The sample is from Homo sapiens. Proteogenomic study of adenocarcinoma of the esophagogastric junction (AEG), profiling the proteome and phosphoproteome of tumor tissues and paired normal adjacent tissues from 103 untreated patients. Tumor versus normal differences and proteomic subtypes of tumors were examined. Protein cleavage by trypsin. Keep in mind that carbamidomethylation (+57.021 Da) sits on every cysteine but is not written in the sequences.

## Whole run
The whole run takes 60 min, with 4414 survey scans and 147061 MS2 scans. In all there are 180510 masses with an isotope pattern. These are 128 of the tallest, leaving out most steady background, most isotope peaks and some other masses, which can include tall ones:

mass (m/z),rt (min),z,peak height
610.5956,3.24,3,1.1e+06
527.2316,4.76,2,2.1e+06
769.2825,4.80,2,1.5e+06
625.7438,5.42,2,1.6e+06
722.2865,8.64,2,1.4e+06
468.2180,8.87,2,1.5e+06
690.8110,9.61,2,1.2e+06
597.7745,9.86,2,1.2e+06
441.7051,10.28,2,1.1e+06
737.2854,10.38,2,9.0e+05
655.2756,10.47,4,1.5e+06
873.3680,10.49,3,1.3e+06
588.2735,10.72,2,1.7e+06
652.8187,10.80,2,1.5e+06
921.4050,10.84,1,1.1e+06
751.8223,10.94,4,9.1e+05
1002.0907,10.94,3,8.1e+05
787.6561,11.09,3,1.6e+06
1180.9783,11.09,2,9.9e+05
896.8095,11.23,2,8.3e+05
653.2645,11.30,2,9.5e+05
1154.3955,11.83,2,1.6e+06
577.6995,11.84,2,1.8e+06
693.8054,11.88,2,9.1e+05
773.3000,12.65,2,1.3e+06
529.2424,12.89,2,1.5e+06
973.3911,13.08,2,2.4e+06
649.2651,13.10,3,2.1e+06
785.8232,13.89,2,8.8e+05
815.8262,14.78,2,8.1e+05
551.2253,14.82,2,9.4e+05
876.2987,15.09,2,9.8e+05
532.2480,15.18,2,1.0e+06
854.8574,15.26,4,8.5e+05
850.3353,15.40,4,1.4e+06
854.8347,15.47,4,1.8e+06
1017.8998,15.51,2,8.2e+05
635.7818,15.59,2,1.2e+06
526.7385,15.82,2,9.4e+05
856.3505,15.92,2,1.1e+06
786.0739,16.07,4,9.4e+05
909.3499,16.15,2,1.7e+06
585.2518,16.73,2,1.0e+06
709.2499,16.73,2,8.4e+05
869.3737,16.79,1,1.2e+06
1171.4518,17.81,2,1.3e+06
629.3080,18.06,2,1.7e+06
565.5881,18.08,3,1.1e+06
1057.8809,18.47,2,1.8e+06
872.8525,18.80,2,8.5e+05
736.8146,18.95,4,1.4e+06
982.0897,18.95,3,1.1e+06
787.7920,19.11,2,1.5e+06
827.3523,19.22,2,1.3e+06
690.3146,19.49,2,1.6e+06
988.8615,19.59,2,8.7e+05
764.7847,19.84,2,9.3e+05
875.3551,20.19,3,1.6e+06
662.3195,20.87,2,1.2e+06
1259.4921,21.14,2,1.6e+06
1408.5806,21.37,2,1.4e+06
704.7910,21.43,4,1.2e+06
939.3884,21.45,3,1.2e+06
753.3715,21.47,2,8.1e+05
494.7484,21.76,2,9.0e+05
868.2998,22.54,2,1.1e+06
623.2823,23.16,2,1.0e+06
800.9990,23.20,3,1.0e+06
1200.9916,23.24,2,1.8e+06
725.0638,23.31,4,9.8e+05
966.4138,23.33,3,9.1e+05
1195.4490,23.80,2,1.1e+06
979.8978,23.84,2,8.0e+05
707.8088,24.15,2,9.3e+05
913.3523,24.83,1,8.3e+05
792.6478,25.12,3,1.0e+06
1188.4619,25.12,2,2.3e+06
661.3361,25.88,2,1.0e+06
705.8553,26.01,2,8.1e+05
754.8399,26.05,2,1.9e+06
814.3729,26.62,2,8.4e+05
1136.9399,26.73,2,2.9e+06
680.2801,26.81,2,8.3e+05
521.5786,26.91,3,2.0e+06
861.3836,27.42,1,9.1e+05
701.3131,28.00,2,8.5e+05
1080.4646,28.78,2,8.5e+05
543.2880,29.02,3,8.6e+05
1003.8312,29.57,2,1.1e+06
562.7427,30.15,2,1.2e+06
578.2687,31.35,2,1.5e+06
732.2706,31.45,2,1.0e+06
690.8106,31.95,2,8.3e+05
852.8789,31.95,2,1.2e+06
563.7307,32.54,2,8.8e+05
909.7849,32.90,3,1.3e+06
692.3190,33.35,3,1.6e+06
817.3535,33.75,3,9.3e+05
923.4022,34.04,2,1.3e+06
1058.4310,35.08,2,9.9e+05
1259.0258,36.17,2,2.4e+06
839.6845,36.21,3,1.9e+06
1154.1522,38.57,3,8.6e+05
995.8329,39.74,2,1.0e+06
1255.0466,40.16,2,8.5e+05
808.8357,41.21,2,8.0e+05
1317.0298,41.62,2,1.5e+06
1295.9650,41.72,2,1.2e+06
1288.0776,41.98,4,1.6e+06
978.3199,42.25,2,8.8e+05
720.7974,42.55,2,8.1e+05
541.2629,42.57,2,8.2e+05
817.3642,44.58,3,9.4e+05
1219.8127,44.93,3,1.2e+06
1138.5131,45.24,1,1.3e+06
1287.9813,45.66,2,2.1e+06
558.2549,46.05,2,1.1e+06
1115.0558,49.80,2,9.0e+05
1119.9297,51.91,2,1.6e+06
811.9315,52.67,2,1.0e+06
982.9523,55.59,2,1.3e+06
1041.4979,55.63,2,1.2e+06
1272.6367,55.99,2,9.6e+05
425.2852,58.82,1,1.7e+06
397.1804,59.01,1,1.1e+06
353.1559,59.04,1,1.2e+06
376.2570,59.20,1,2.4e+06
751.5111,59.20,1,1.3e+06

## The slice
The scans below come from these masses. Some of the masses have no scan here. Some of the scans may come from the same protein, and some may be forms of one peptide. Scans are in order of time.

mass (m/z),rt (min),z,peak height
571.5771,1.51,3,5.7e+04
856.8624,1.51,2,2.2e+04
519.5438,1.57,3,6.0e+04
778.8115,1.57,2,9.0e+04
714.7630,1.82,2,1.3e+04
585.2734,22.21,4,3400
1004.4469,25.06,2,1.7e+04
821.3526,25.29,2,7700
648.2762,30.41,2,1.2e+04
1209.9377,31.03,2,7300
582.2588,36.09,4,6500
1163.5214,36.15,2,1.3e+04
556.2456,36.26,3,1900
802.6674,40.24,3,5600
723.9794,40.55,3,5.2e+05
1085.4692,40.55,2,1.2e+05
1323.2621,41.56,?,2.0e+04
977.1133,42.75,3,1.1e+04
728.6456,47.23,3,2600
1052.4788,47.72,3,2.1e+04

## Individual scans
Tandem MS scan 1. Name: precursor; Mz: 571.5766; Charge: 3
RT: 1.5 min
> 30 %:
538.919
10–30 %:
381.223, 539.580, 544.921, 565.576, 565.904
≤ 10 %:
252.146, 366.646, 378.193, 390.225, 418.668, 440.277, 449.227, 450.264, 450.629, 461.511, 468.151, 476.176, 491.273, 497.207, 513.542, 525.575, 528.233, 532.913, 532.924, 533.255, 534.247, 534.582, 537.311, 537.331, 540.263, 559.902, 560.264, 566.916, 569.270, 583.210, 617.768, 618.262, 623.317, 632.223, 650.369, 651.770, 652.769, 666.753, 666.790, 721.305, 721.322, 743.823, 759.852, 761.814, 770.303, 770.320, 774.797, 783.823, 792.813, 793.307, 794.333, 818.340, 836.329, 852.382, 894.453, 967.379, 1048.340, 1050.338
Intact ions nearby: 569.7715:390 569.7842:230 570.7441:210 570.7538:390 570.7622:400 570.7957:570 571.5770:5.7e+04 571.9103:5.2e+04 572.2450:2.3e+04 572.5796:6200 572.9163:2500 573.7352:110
Peptide matches: {"RRHS[+79.9663]DENDGGQPHK": "almost certain, 99%"}
Source protein: Nuclear cap-binding protein subunit 1 (NCBP1, Q09161)
Fragment matches:
b5++	366.646
y3	381.223
b3	450.264
precursor-H3PO4+++	538.919
precursor-H2O+++	565.576
precursor-NH3+++	565.904
b11-H3PO4++	617.768
y6	623.317
y11++	632.223
y12-H3PO4++	651.770
b11++	666.753
y7-NH3	721.322
y13-NH3++	770.303
b13-H2O++	774.797
b13++	783.823
y8	852.382

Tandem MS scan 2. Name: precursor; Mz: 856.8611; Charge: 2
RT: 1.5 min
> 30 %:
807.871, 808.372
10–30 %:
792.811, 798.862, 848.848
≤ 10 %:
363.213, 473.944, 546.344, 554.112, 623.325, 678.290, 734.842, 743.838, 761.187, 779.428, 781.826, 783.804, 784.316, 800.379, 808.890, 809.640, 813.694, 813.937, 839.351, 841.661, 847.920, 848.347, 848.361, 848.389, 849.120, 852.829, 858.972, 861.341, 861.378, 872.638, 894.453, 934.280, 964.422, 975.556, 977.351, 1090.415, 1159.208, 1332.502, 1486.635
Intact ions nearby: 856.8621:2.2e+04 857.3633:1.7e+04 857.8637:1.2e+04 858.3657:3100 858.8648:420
Peptide matches: {"RRHS[+79.9663]DENDGGQPHK": "highly likely, 90%"}
Source protein: Nuclear cap-binding protein subunit 1 (NCBP1, Q09161)
Fragment matches:
y3-H2O	363.213
y6	623.325
b13++	783.804
precursor-H3PO4++	807.871
precursor-H3PO4++ M+1	808.372
precursor-NH3++	848.347
precursor-NH3++ M+1	848.848
b6	861.341
y9-NH3	964.422
b8	1090.415
b11	1332.502

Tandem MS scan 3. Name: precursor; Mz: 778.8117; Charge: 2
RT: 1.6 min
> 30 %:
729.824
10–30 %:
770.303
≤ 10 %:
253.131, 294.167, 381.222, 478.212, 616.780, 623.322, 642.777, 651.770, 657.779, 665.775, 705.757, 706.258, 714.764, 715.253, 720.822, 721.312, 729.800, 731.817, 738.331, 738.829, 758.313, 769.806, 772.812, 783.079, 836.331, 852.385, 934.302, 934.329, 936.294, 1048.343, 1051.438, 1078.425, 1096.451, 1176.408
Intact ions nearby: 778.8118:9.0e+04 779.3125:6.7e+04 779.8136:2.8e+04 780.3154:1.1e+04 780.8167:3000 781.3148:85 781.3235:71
Relative to scan 2, this peptide measures about 156.10 Da lighter. The peaks in common include scan 2's y6. Moved by the same mass, divided by the ion's charge: scan 2's b8 to 934.302 (b7 here), b11 to 1176.408 (b10 here), b13++ to 705.757 (b12++ here).
Peptide matches: {"RHS[+79.9663]DENDGGQPHK": "almost certain, 99%"}
Source protein: Nuclear cap-binding protein subunit 1 (NCBP1, Q09161)
Fragment matches:
b2	294.167
y3	381.222
b4-H3PO4	478.212
y6	623.322
y12-H3PO4++	651.770
b12++	705.757
b6-H3PO4	721.312
precursor-H3PO4++	729.824
precursor-H2O++	769.806
precursor-NH3++	770.303
b7-H3PO4	836.331
y8	852.385
b7	934.302
b9	1048.343
b10-H3PO4	1078.425
y10	1096.451
b10	1176.408

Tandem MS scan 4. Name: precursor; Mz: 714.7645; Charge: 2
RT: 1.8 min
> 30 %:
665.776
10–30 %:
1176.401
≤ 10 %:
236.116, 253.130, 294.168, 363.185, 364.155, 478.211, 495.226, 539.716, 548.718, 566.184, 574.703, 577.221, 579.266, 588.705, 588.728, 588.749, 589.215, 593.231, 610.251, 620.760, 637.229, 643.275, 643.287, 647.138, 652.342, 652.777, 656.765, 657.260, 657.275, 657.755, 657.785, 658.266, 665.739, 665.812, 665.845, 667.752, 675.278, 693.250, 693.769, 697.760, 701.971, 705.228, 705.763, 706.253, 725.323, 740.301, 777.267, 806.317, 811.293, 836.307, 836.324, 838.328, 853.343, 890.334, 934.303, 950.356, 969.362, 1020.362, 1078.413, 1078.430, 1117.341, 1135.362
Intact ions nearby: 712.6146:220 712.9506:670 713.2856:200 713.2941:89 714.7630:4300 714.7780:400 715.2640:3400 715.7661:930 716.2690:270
Compared with scan 3, this peptide measures about 128.09 Da lighter. Shared peaks include scan 3's b2, b7 and b10. Shifted by that mass: scan 3's y3 to 253.130 (y2 here), y6 to 495.226 (y5 here).
Peptide matches: {"RHS[+79.9663]DENDGGQPH": "almost certain, 99%"}
Source protein: Nuclear cap-binding protein subunit 1 (NCBP1, Q09161)
Fragment matches:
y2	253.130
b2	294.168
b3-H3PO4	363.185
y3-NH3	364.155
b4-H3PO4	478.211
y5	495.226
b10-H3PO4++	539.716
b10++	588.705
y6-NH3	593.231
y6	610.251
b11++	637.229
precursor-H3PO4++	665.776
b5	705.228
precursor-H2O++	705.763
precursor-NH3++	706.253
y8-NH3	836.307
b7-H3PO4	836.324
y8	853.343
b7	934.303
b9-H3PO4	950.356
b10-H3PO4	1078.430
y10-H2O	1117.341
y10	1135.362
b10	1176.401

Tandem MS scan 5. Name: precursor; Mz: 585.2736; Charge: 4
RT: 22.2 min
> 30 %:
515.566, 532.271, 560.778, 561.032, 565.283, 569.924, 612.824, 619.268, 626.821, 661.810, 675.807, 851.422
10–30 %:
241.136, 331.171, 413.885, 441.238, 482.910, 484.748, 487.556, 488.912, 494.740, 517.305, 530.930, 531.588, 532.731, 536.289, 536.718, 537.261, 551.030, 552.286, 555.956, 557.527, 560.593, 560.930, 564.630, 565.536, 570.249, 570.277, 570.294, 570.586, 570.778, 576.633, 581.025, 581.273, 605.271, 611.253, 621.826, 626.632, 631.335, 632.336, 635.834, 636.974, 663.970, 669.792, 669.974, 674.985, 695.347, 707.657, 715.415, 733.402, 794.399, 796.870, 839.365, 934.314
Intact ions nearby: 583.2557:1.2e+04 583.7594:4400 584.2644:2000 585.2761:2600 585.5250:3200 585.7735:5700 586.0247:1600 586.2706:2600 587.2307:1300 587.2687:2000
Peptide matches: {"SSRPIRDS[+79.9663]SGNLHGYVAEGGAK": "about even, 55%", "SSRPIRDSS[+79.9663]GNLHGYVAEGGAK": "less likely, 30%", "S[+79.9663]SRPIRDSSGNLHGYVAEGGAK": "less likely, 5%"}
These differ only in where the modification sits.
Source protein: Aldehyde dehydrogenase family 16 member A1 (ALDH16A1, Q8IZ83)
Fragment matches (first sequence):
b3	331.171
b8-H3PO4++	441.238
b9-H3PO4++	484.748
y10++	494.740
b14+++	515.566
y6	532.271
precursor-H3PO4++++	560.778
precursor-H3PO4++++ M+1	561.032
b15+++	569.924
b11-H3PO4++	570.277
b11-H3PO4++ M+1	570.778
precursor-NH3++++	581.025
precursor-NH3++++ M+1	581.273
b11++	619.268
b17+++	626.632
b12-H3PO4++	626.821
y7	631.335
y19+++	669.974
b12++	675.807
b13-H3PO4++	695.347
b20+++	707.657
y8	794.399
y9	851.422

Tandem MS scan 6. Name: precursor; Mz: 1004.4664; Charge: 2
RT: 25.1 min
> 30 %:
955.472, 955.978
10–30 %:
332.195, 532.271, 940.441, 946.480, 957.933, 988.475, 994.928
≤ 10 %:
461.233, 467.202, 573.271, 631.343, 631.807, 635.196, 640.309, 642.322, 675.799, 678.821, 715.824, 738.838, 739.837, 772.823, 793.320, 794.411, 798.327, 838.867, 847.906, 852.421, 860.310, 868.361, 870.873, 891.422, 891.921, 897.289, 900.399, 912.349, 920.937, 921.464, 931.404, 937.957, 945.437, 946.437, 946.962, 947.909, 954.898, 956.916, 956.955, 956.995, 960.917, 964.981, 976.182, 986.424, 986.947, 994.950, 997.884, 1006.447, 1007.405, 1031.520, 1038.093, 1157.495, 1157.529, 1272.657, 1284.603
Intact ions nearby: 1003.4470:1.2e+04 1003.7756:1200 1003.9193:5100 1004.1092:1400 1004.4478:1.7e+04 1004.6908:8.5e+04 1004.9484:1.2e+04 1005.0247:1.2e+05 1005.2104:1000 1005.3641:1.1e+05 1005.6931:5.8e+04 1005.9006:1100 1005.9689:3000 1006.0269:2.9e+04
Peptide matches: {"PIRDS[+79.9663]SGNLHGYVAEGGAK": "about even, 60%", "PIRDSS[+79.9663]GNLHGYVAEGGAK": "about even, 40%"}
These differ only in where the modification sits.
Source protein: Aldehyde dehydrogenase family 16 member A1 (ALDH16A1, Q8IZ83)
Fragment matches (first sequence):
y4	332.195
y5	461.233
y6	532.271
y7	631.343
b12-H3PO4++	640.309
b13++	738.838
b7	793.320
y8	794.411
b15++	838.867
b18++	931.404
precursor-H3PO4++	955.472
precursor-H3PO4++ M+1	955.978
y10	988.475
b10	1157.495
y13	1272.657

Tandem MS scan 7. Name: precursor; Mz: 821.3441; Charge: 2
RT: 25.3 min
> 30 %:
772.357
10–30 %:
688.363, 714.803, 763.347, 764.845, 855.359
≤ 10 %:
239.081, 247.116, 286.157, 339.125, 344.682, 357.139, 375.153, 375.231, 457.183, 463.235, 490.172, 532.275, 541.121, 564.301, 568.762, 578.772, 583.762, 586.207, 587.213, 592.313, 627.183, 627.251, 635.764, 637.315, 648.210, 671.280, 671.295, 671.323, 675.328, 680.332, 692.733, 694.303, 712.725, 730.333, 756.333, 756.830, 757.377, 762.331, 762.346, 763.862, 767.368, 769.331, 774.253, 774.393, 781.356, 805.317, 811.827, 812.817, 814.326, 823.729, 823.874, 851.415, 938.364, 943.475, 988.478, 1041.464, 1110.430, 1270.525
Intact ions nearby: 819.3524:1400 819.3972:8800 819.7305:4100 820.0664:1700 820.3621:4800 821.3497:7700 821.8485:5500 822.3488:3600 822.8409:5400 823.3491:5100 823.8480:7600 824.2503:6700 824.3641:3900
Peptide matches: {"DS[+79.9663]SGNLHGYVAEGGAK": "about even, 50%", "DSS[+79.9663]GNLHGYVAEGGAK": "about even, 40%"}
These differ only in where the modification sits.
Source protein: Aldehyde dehydrogenase family 16 member A1 (ALDH16A1, Q8IZ83)
Fragment matches (first sequence):
b9-H3PO4++	457.183
y6	532.275
b5	541.121
y14-H2O++	671.323
y14++	680.332
precursor-H3PO4++	772.357
b7-NH3	774.253
precursor-NH3++	812.817
y9	851.415
y10	988.478
b10	1110.430

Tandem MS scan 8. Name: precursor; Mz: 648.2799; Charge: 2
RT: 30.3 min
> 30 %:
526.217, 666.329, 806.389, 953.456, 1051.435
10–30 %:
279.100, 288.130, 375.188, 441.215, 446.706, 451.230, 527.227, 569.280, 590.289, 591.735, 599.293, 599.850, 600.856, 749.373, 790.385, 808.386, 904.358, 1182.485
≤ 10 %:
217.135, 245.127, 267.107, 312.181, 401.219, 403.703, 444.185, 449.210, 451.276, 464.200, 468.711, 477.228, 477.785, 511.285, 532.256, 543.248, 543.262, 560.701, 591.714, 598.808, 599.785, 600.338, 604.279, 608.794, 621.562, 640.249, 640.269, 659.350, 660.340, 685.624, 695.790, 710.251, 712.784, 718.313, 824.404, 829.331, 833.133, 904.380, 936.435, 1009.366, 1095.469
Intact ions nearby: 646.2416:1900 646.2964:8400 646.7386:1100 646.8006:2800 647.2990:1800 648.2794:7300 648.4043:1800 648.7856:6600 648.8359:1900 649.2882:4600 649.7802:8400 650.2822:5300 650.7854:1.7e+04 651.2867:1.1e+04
Peptide matches: {"IMFGT[+79.9663]PQEHR": "almost certain, 99%"}
Source protein: Nuclear receptor coactivator 5 (NCOA5, Q9HCD5)
Fragment matches:
a2	217.135
b2	245.127
internal EH	267.107
y2	312.181
y6-H3PO4++	375.188
y7-H3PO4++	403.703
y3	441.215
b4	449.210
y8-H3PO4++	477.228
y8++	526.217
b5-H3PO4	532.256
y4	569.280
y9++	591.735
precursor-H3PO4++	599.293
y5	666.329
y6-H3PO4	749.373
y7-H3PO4	806.389
y6-H2O	829.331
y7	904.358
y8-H3PO4	953.456
y8	1051.435
y9	1182.485

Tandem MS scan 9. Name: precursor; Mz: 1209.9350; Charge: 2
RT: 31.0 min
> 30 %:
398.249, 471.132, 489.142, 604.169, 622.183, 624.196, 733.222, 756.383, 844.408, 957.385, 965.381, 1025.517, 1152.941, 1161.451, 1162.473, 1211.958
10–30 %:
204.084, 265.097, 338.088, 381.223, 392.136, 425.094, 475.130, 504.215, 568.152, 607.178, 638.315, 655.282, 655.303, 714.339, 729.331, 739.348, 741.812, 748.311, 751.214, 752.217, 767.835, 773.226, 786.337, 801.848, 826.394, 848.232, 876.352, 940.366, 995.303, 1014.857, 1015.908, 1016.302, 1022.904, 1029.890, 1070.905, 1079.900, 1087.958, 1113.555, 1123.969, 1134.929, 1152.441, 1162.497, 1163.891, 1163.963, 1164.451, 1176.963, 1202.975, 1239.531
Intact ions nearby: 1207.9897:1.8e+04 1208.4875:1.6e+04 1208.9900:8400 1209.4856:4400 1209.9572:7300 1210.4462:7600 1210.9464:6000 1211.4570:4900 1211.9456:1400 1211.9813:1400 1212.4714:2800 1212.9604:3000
Peptide matches: {"QIRPCTSLS[+79.9663]DGEEDEDDEDE": "more likely than not, 65%", "QIRPCTS[+79.9663]LSDGEEDEDDEDE": "less likely, 25%"}
These differ only in where the modification sits.
Source protein: Ubiquitin thioesterase ZRANB1 (ZRANB1, Q9UGI0)
Fragment matches (first sequence):
b3-NH3	381.223
y3	392.136
b3	398.249
internal DEDD	475.130
y4-H2O	489.142
y5-H2O	604.169
y5	622.183
b5-NH3	638.315
y6-H2O	733.222
b6-NH3	739.348
y6	751.214
b6	756.383
b7-NH3	826.394
y7-H2O	848.232
b17-H3PO4++	965.381
y8	995.303
b9-H3PO4	1025.517

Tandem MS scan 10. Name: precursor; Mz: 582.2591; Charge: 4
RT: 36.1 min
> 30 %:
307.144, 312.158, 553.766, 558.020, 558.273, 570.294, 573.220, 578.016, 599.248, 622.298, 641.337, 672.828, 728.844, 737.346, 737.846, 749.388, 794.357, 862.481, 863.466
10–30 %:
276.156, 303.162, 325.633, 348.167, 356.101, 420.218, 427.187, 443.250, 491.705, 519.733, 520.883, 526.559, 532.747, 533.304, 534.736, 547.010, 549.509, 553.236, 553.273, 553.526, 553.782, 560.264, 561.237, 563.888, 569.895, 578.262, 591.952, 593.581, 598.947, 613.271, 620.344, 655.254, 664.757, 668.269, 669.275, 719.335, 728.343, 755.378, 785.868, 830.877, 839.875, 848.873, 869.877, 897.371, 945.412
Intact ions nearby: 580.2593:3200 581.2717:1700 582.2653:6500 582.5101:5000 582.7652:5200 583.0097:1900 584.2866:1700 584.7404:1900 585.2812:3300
Peptide matches: {"RKTS[+79.9663]DANETEDHLESLICK": "about even, 60%", "RKT[+79.9663]SDANETEDHLESLICK": "less likely, 35%"}
These differ only in where the modification sits.
Source protein: Nuclear cap-binding protein subunit 1 (NCBP1, Q09161)
Fragment matches (first sequence):
y2	307.144
b5-H2O++	325.633
b7++	427.187
internal LESL	443.250
b8++	491.705
b13+++	526.559
y4	533.304
b5-H3PO4	570.294
precursor-NH3++++	578.016
precursor-NH3++++ M+1	578.262
y5	620.344
y10++	622.298
b6-H3PO4	641.337
b11-H2O++	655.254
b5	668.269
y11++	672.828
y12-H2O++	728.343
y12-NH3++	728.844
y12++	737.346
y12++ M+1	737.846
y6	749.388
b7-H3PO4	755.378
y13-NH3++	785.868
y13++	794.357
y7	862.481
b15++	897.371
b16-NH3++	945.412

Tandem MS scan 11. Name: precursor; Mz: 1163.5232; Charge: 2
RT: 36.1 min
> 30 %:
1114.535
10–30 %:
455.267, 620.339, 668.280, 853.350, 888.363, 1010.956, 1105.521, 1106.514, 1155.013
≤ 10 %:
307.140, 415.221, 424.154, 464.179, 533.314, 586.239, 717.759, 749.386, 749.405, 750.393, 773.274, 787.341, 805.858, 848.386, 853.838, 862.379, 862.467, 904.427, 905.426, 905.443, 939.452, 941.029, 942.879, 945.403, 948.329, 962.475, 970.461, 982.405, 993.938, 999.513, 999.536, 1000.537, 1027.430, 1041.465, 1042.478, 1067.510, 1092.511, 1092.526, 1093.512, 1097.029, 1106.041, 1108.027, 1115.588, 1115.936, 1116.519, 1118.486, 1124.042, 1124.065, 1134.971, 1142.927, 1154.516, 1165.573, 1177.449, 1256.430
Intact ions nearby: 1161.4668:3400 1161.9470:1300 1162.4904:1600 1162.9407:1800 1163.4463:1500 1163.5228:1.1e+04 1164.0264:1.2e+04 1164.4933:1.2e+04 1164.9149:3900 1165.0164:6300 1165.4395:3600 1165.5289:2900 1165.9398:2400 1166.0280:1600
Peptide matches: {"RKTS[+79.9663]DANETEDHLESLICK": "more likely than not, 80%", "RKT[+79.9663]SDANETEDHLESLICK": "less likely, 20%"}
These differ only in where the modification sits.
Source protein: Nuclear cap-binding protein subunit 1 (NCBP1, Q09161)
Fragment matches (first sequence):
y2	307.140
b4-H3PO4	455.267
y4	533.314
y5	620.339
b5	668.280
y6	749.386
b15-H3PO4++	848.386
b7	853.350
b14++	853.838
y7	862.467
b15-H2O++	888.363
b16-NH3++	945.403
b8	982.405
y8	999.536
y8 M+1	1000.537
b18-H3PO4++	1041.465
y9	1114.535
precursor-H2O++	1154.516
precursor-NH3++	1155.013

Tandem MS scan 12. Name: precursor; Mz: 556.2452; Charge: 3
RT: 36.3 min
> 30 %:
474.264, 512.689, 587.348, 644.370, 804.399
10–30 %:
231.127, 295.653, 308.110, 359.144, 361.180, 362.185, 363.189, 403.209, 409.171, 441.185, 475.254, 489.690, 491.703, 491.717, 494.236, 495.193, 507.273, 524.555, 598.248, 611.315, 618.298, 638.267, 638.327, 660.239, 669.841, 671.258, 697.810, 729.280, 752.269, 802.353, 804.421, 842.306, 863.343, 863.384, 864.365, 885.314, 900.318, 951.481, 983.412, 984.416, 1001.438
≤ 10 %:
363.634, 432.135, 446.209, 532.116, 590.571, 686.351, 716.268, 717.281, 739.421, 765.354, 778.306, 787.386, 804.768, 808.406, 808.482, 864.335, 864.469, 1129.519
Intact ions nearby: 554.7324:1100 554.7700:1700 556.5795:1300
Peptide matches: {"KHGS[+79.9663]PEFCGILGER": "highly likely, 90%"}
Source protein: SH2 domain-containing adapter protein B (SHB, Q15464)
Fragment matches:
y3	361.180
y4	474.264
b9-H3PO4++	491.717
y5	587.348
b6-H3PO4	618.298
y6	644.370
b6	716.268
b7-H3PO4	765.354
y7	804.399
b7	863.343

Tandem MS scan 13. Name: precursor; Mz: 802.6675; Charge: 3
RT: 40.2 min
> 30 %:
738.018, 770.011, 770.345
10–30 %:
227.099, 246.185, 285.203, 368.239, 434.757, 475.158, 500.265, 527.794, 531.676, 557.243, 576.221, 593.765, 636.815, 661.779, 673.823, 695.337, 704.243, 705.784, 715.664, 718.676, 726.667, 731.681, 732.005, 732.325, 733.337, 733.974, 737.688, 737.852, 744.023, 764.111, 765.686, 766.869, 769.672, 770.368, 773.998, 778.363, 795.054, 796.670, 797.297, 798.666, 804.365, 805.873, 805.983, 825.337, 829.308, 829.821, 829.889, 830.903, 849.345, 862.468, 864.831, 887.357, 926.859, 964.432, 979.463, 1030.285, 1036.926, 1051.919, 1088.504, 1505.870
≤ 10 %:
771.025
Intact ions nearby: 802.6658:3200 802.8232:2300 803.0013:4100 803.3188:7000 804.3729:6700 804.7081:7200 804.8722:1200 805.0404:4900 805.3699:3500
Peptide matches: {"RKT[+79.9663]S[+79.9663]DANETEDHLESLICK": "highly likely, 85%", "another sequence or form": "less likely, 15%"}
Source protein: Nuclear cap-binding protein subunit 1 (NCBP1, Q09161)
Fragment matches:
b2	285.203
b3-H3PO4	368.239
y8++	500.265
b11++	704.243
precursor-H3PO4+++	770.011
precursor-H3PO4+++ M+1	770.345
precursor-H2O+++	796.670
b13++	829.308
y14++	829.889
y7	862.468

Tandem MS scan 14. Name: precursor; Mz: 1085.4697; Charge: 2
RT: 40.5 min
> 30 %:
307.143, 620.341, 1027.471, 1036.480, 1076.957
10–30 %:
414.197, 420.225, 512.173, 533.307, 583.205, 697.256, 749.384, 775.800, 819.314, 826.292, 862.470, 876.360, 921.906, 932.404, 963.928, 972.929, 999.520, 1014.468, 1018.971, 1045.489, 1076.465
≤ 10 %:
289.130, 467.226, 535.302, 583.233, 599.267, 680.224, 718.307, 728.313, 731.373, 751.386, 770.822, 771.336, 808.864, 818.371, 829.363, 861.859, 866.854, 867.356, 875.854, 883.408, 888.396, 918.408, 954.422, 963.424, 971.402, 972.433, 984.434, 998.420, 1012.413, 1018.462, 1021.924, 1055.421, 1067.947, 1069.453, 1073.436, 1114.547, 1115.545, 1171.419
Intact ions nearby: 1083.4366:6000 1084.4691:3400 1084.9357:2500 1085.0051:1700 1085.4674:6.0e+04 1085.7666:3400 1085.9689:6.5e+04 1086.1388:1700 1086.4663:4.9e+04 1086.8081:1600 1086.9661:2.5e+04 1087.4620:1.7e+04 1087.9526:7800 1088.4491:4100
Peptide matches: {"KTS[+79.9663]DANETEDHLESLICK": "highly likely, 85%", "KT[+79.9663]SDANETEDHLESLICK": "less likely, 15%"}
These differ only in where the modification sits.
Source protein: Nuclear cap-binding protein subunit 1 (NCBP1, Q09161)
Fragment matches (first sequence):
y2-H2O	289.130
y2	307.143
b4-H3PO4	414.197
y3	420.225
b4	512.173
y4	533.307
b5	583.205
b6-H3PO4	599.267
y5	620.341
b6-NH3	680.224
b6	697.256
b7-H3PO4	728.313
y6-H2O	731.373
y6	749.384
b13++	775.800
b14++	819.314
b7	826.292
b8-H3PO4	829.363
y7	862.470
b15-H2O++	866.854
b15-NH3++	867.356
b15++	875.854
b15++ M+1	876.360
b16-H3PO4++	883.408
y16-H3PO4++	921.906
b16++	932.404
b17-H3PO4++	963.424
b17-H3PO4++ M+1	963.928
y17-H3PO4++	972.433
y17-H3PO4++ M+1	972.929
y8	999.520
b17++	1012.413
precursor-H3PO4++	1036.480
b10-H3PO4	1073.436
precursor-H2O++	1076.465
precursor-NH3++	1076.957
y9	1114.547
y9 M+1	1115.545
b10	1171.419

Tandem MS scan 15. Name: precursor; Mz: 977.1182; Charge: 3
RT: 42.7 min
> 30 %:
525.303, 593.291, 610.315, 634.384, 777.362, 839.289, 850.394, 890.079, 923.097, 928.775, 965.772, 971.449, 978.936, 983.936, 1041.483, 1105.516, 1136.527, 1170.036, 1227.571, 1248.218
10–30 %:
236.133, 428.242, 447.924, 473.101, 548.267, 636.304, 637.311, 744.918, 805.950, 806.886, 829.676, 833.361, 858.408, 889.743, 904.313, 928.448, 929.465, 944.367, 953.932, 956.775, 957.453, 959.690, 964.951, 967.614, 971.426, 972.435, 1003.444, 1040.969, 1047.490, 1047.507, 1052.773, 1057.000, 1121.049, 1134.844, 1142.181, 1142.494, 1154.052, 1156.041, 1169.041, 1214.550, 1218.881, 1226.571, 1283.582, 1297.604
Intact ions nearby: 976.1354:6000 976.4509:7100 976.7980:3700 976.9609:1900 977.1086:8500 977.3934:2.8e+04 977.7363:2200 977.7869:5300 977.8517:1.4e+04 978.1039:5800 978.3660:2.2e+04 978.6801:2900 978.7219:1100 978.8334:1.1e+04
Peptide matches: no confident match

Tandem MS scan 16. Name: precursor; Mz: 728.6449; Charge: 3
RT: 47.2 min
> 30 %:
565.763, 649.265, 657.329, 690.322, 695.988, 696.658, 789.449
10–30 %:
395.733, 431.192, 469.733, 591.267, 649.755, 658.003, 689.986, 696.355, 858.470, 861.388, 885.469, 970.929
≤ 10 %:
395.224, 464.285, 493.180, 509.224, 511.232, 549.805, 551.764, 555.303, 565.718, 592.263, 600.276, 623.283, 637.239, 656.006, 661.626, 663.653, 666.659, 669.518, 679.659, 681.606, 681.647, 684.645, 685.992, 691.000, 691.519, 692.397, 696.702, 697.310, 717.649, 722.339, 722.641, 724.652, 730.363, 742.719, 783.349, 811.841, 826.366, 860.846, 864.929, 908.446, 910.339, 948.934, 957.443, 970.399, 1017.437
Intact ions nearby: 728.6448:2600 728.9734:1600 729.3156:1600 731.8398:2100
Peptide matches: {"THDHQLES[+79.9663]SLS[+79.9663]PVEVFAK": "about even, 50%", "THDHQLESS[+79.9663]LS[+79.9663]PVEVFAK": "about even, 40%"}
These differ only in where the modification sits.
Source protein: Kinetochore-associated protein DSN1 homolog (DSN1, Q9H410)
Fragment matches (first sequence):
y7++	395.224
b7++	431.192
y4	464.285
b9-H3PO4++	509.224
b10-H3PO4++	565.763
b11-H3PO4++	649.265
y6	692.397
precursor-H3PO4+++	695.988
precursor-H2O+++	722.641
y13++	783.349
y7	789.449
b14-H3PO4++	811.841
y8-H3PO4	858.470
b14++	860.846
b7	861.388
b9-H3PO4	1017.437

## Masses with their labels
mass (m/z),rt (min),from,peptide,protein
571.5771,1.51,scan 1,RRHS[+79.9663]DENDGGQPHK,NCBP1
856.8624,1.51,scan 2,RRHS[+79.9663]DENDGGQPHK,NCBP1
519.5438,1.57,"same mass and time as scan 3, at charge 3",RHS[+79.9663]DENDGGQPHK,NCBP1
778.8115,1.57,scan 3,RHS[+79.9663]DENDGGQPHK,NCBP1
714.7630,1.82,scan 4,RHS[+79.9663]DENDGGQPH,NCBP1
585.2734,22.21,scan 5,SSRPIRDS[+79.9663]SGNLHGYVAEGGAK (site uncertain),ALDH16A1
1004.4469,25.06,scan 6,PIRDS[+79.9663]SGNLHGYVAEGGAK (site uncertain),ALDH16A1
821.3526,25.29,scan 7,DS[+79.9663]SGNLHGYVAEGGAK (site uncertain),ALDH16A1
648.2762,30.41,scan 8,IMFGT[+79.9663]PQEHR,NCOA5
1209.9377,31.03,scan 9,QIRPCTSLS[+79.9663]DGEEDEDDEDE (site uncertain),ZRANB1
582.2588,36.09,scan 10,RKTS[+79.9663]DANETEDHLESLICK (site uncertain),NCBP1
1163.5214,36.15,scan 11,RKTS[+79.9663]DANETEDHLESLICK (site uncertain),NCBP1
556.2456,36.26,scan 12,KHGS[+79.9663]PEFCGILGER,SHB
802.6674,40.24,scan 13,RKT[+79.9663]S[+79.9663]DANETEDHLESLICK,NCBP1
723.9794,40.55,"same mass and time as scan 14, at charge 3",KTS[+79.9663]DANETEDHLESLICK (site uncertain),NCBP1
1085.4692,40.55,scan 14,KTS[+79.9663]DANETEDHLESLICK (site uncertain),NCBP1
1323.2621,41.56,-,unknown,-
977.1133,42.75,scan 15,unknown,-
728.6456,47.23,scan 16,THDHQLES[+79.9663]SLS[+79.9663]PVEVFAK (site uncertain),DSN1
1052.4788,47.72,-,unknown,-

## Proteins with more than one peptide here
- Scans 1, 2, 3, 4, 10, 11, 13 and 14: 5 peptides of Nuclear cap-binding protein subunit 1 (NCBP1, Q09161). These scans cover residues 4-17 and 19-37 of its 790 residues.
- Scans 5, 6 and 7: 3 peptides of Aldehyde dehydrogenase family 16 member A1 (ALDH16A1, Q8IZ83). These scans cover residues 543-564 of its 802 residues.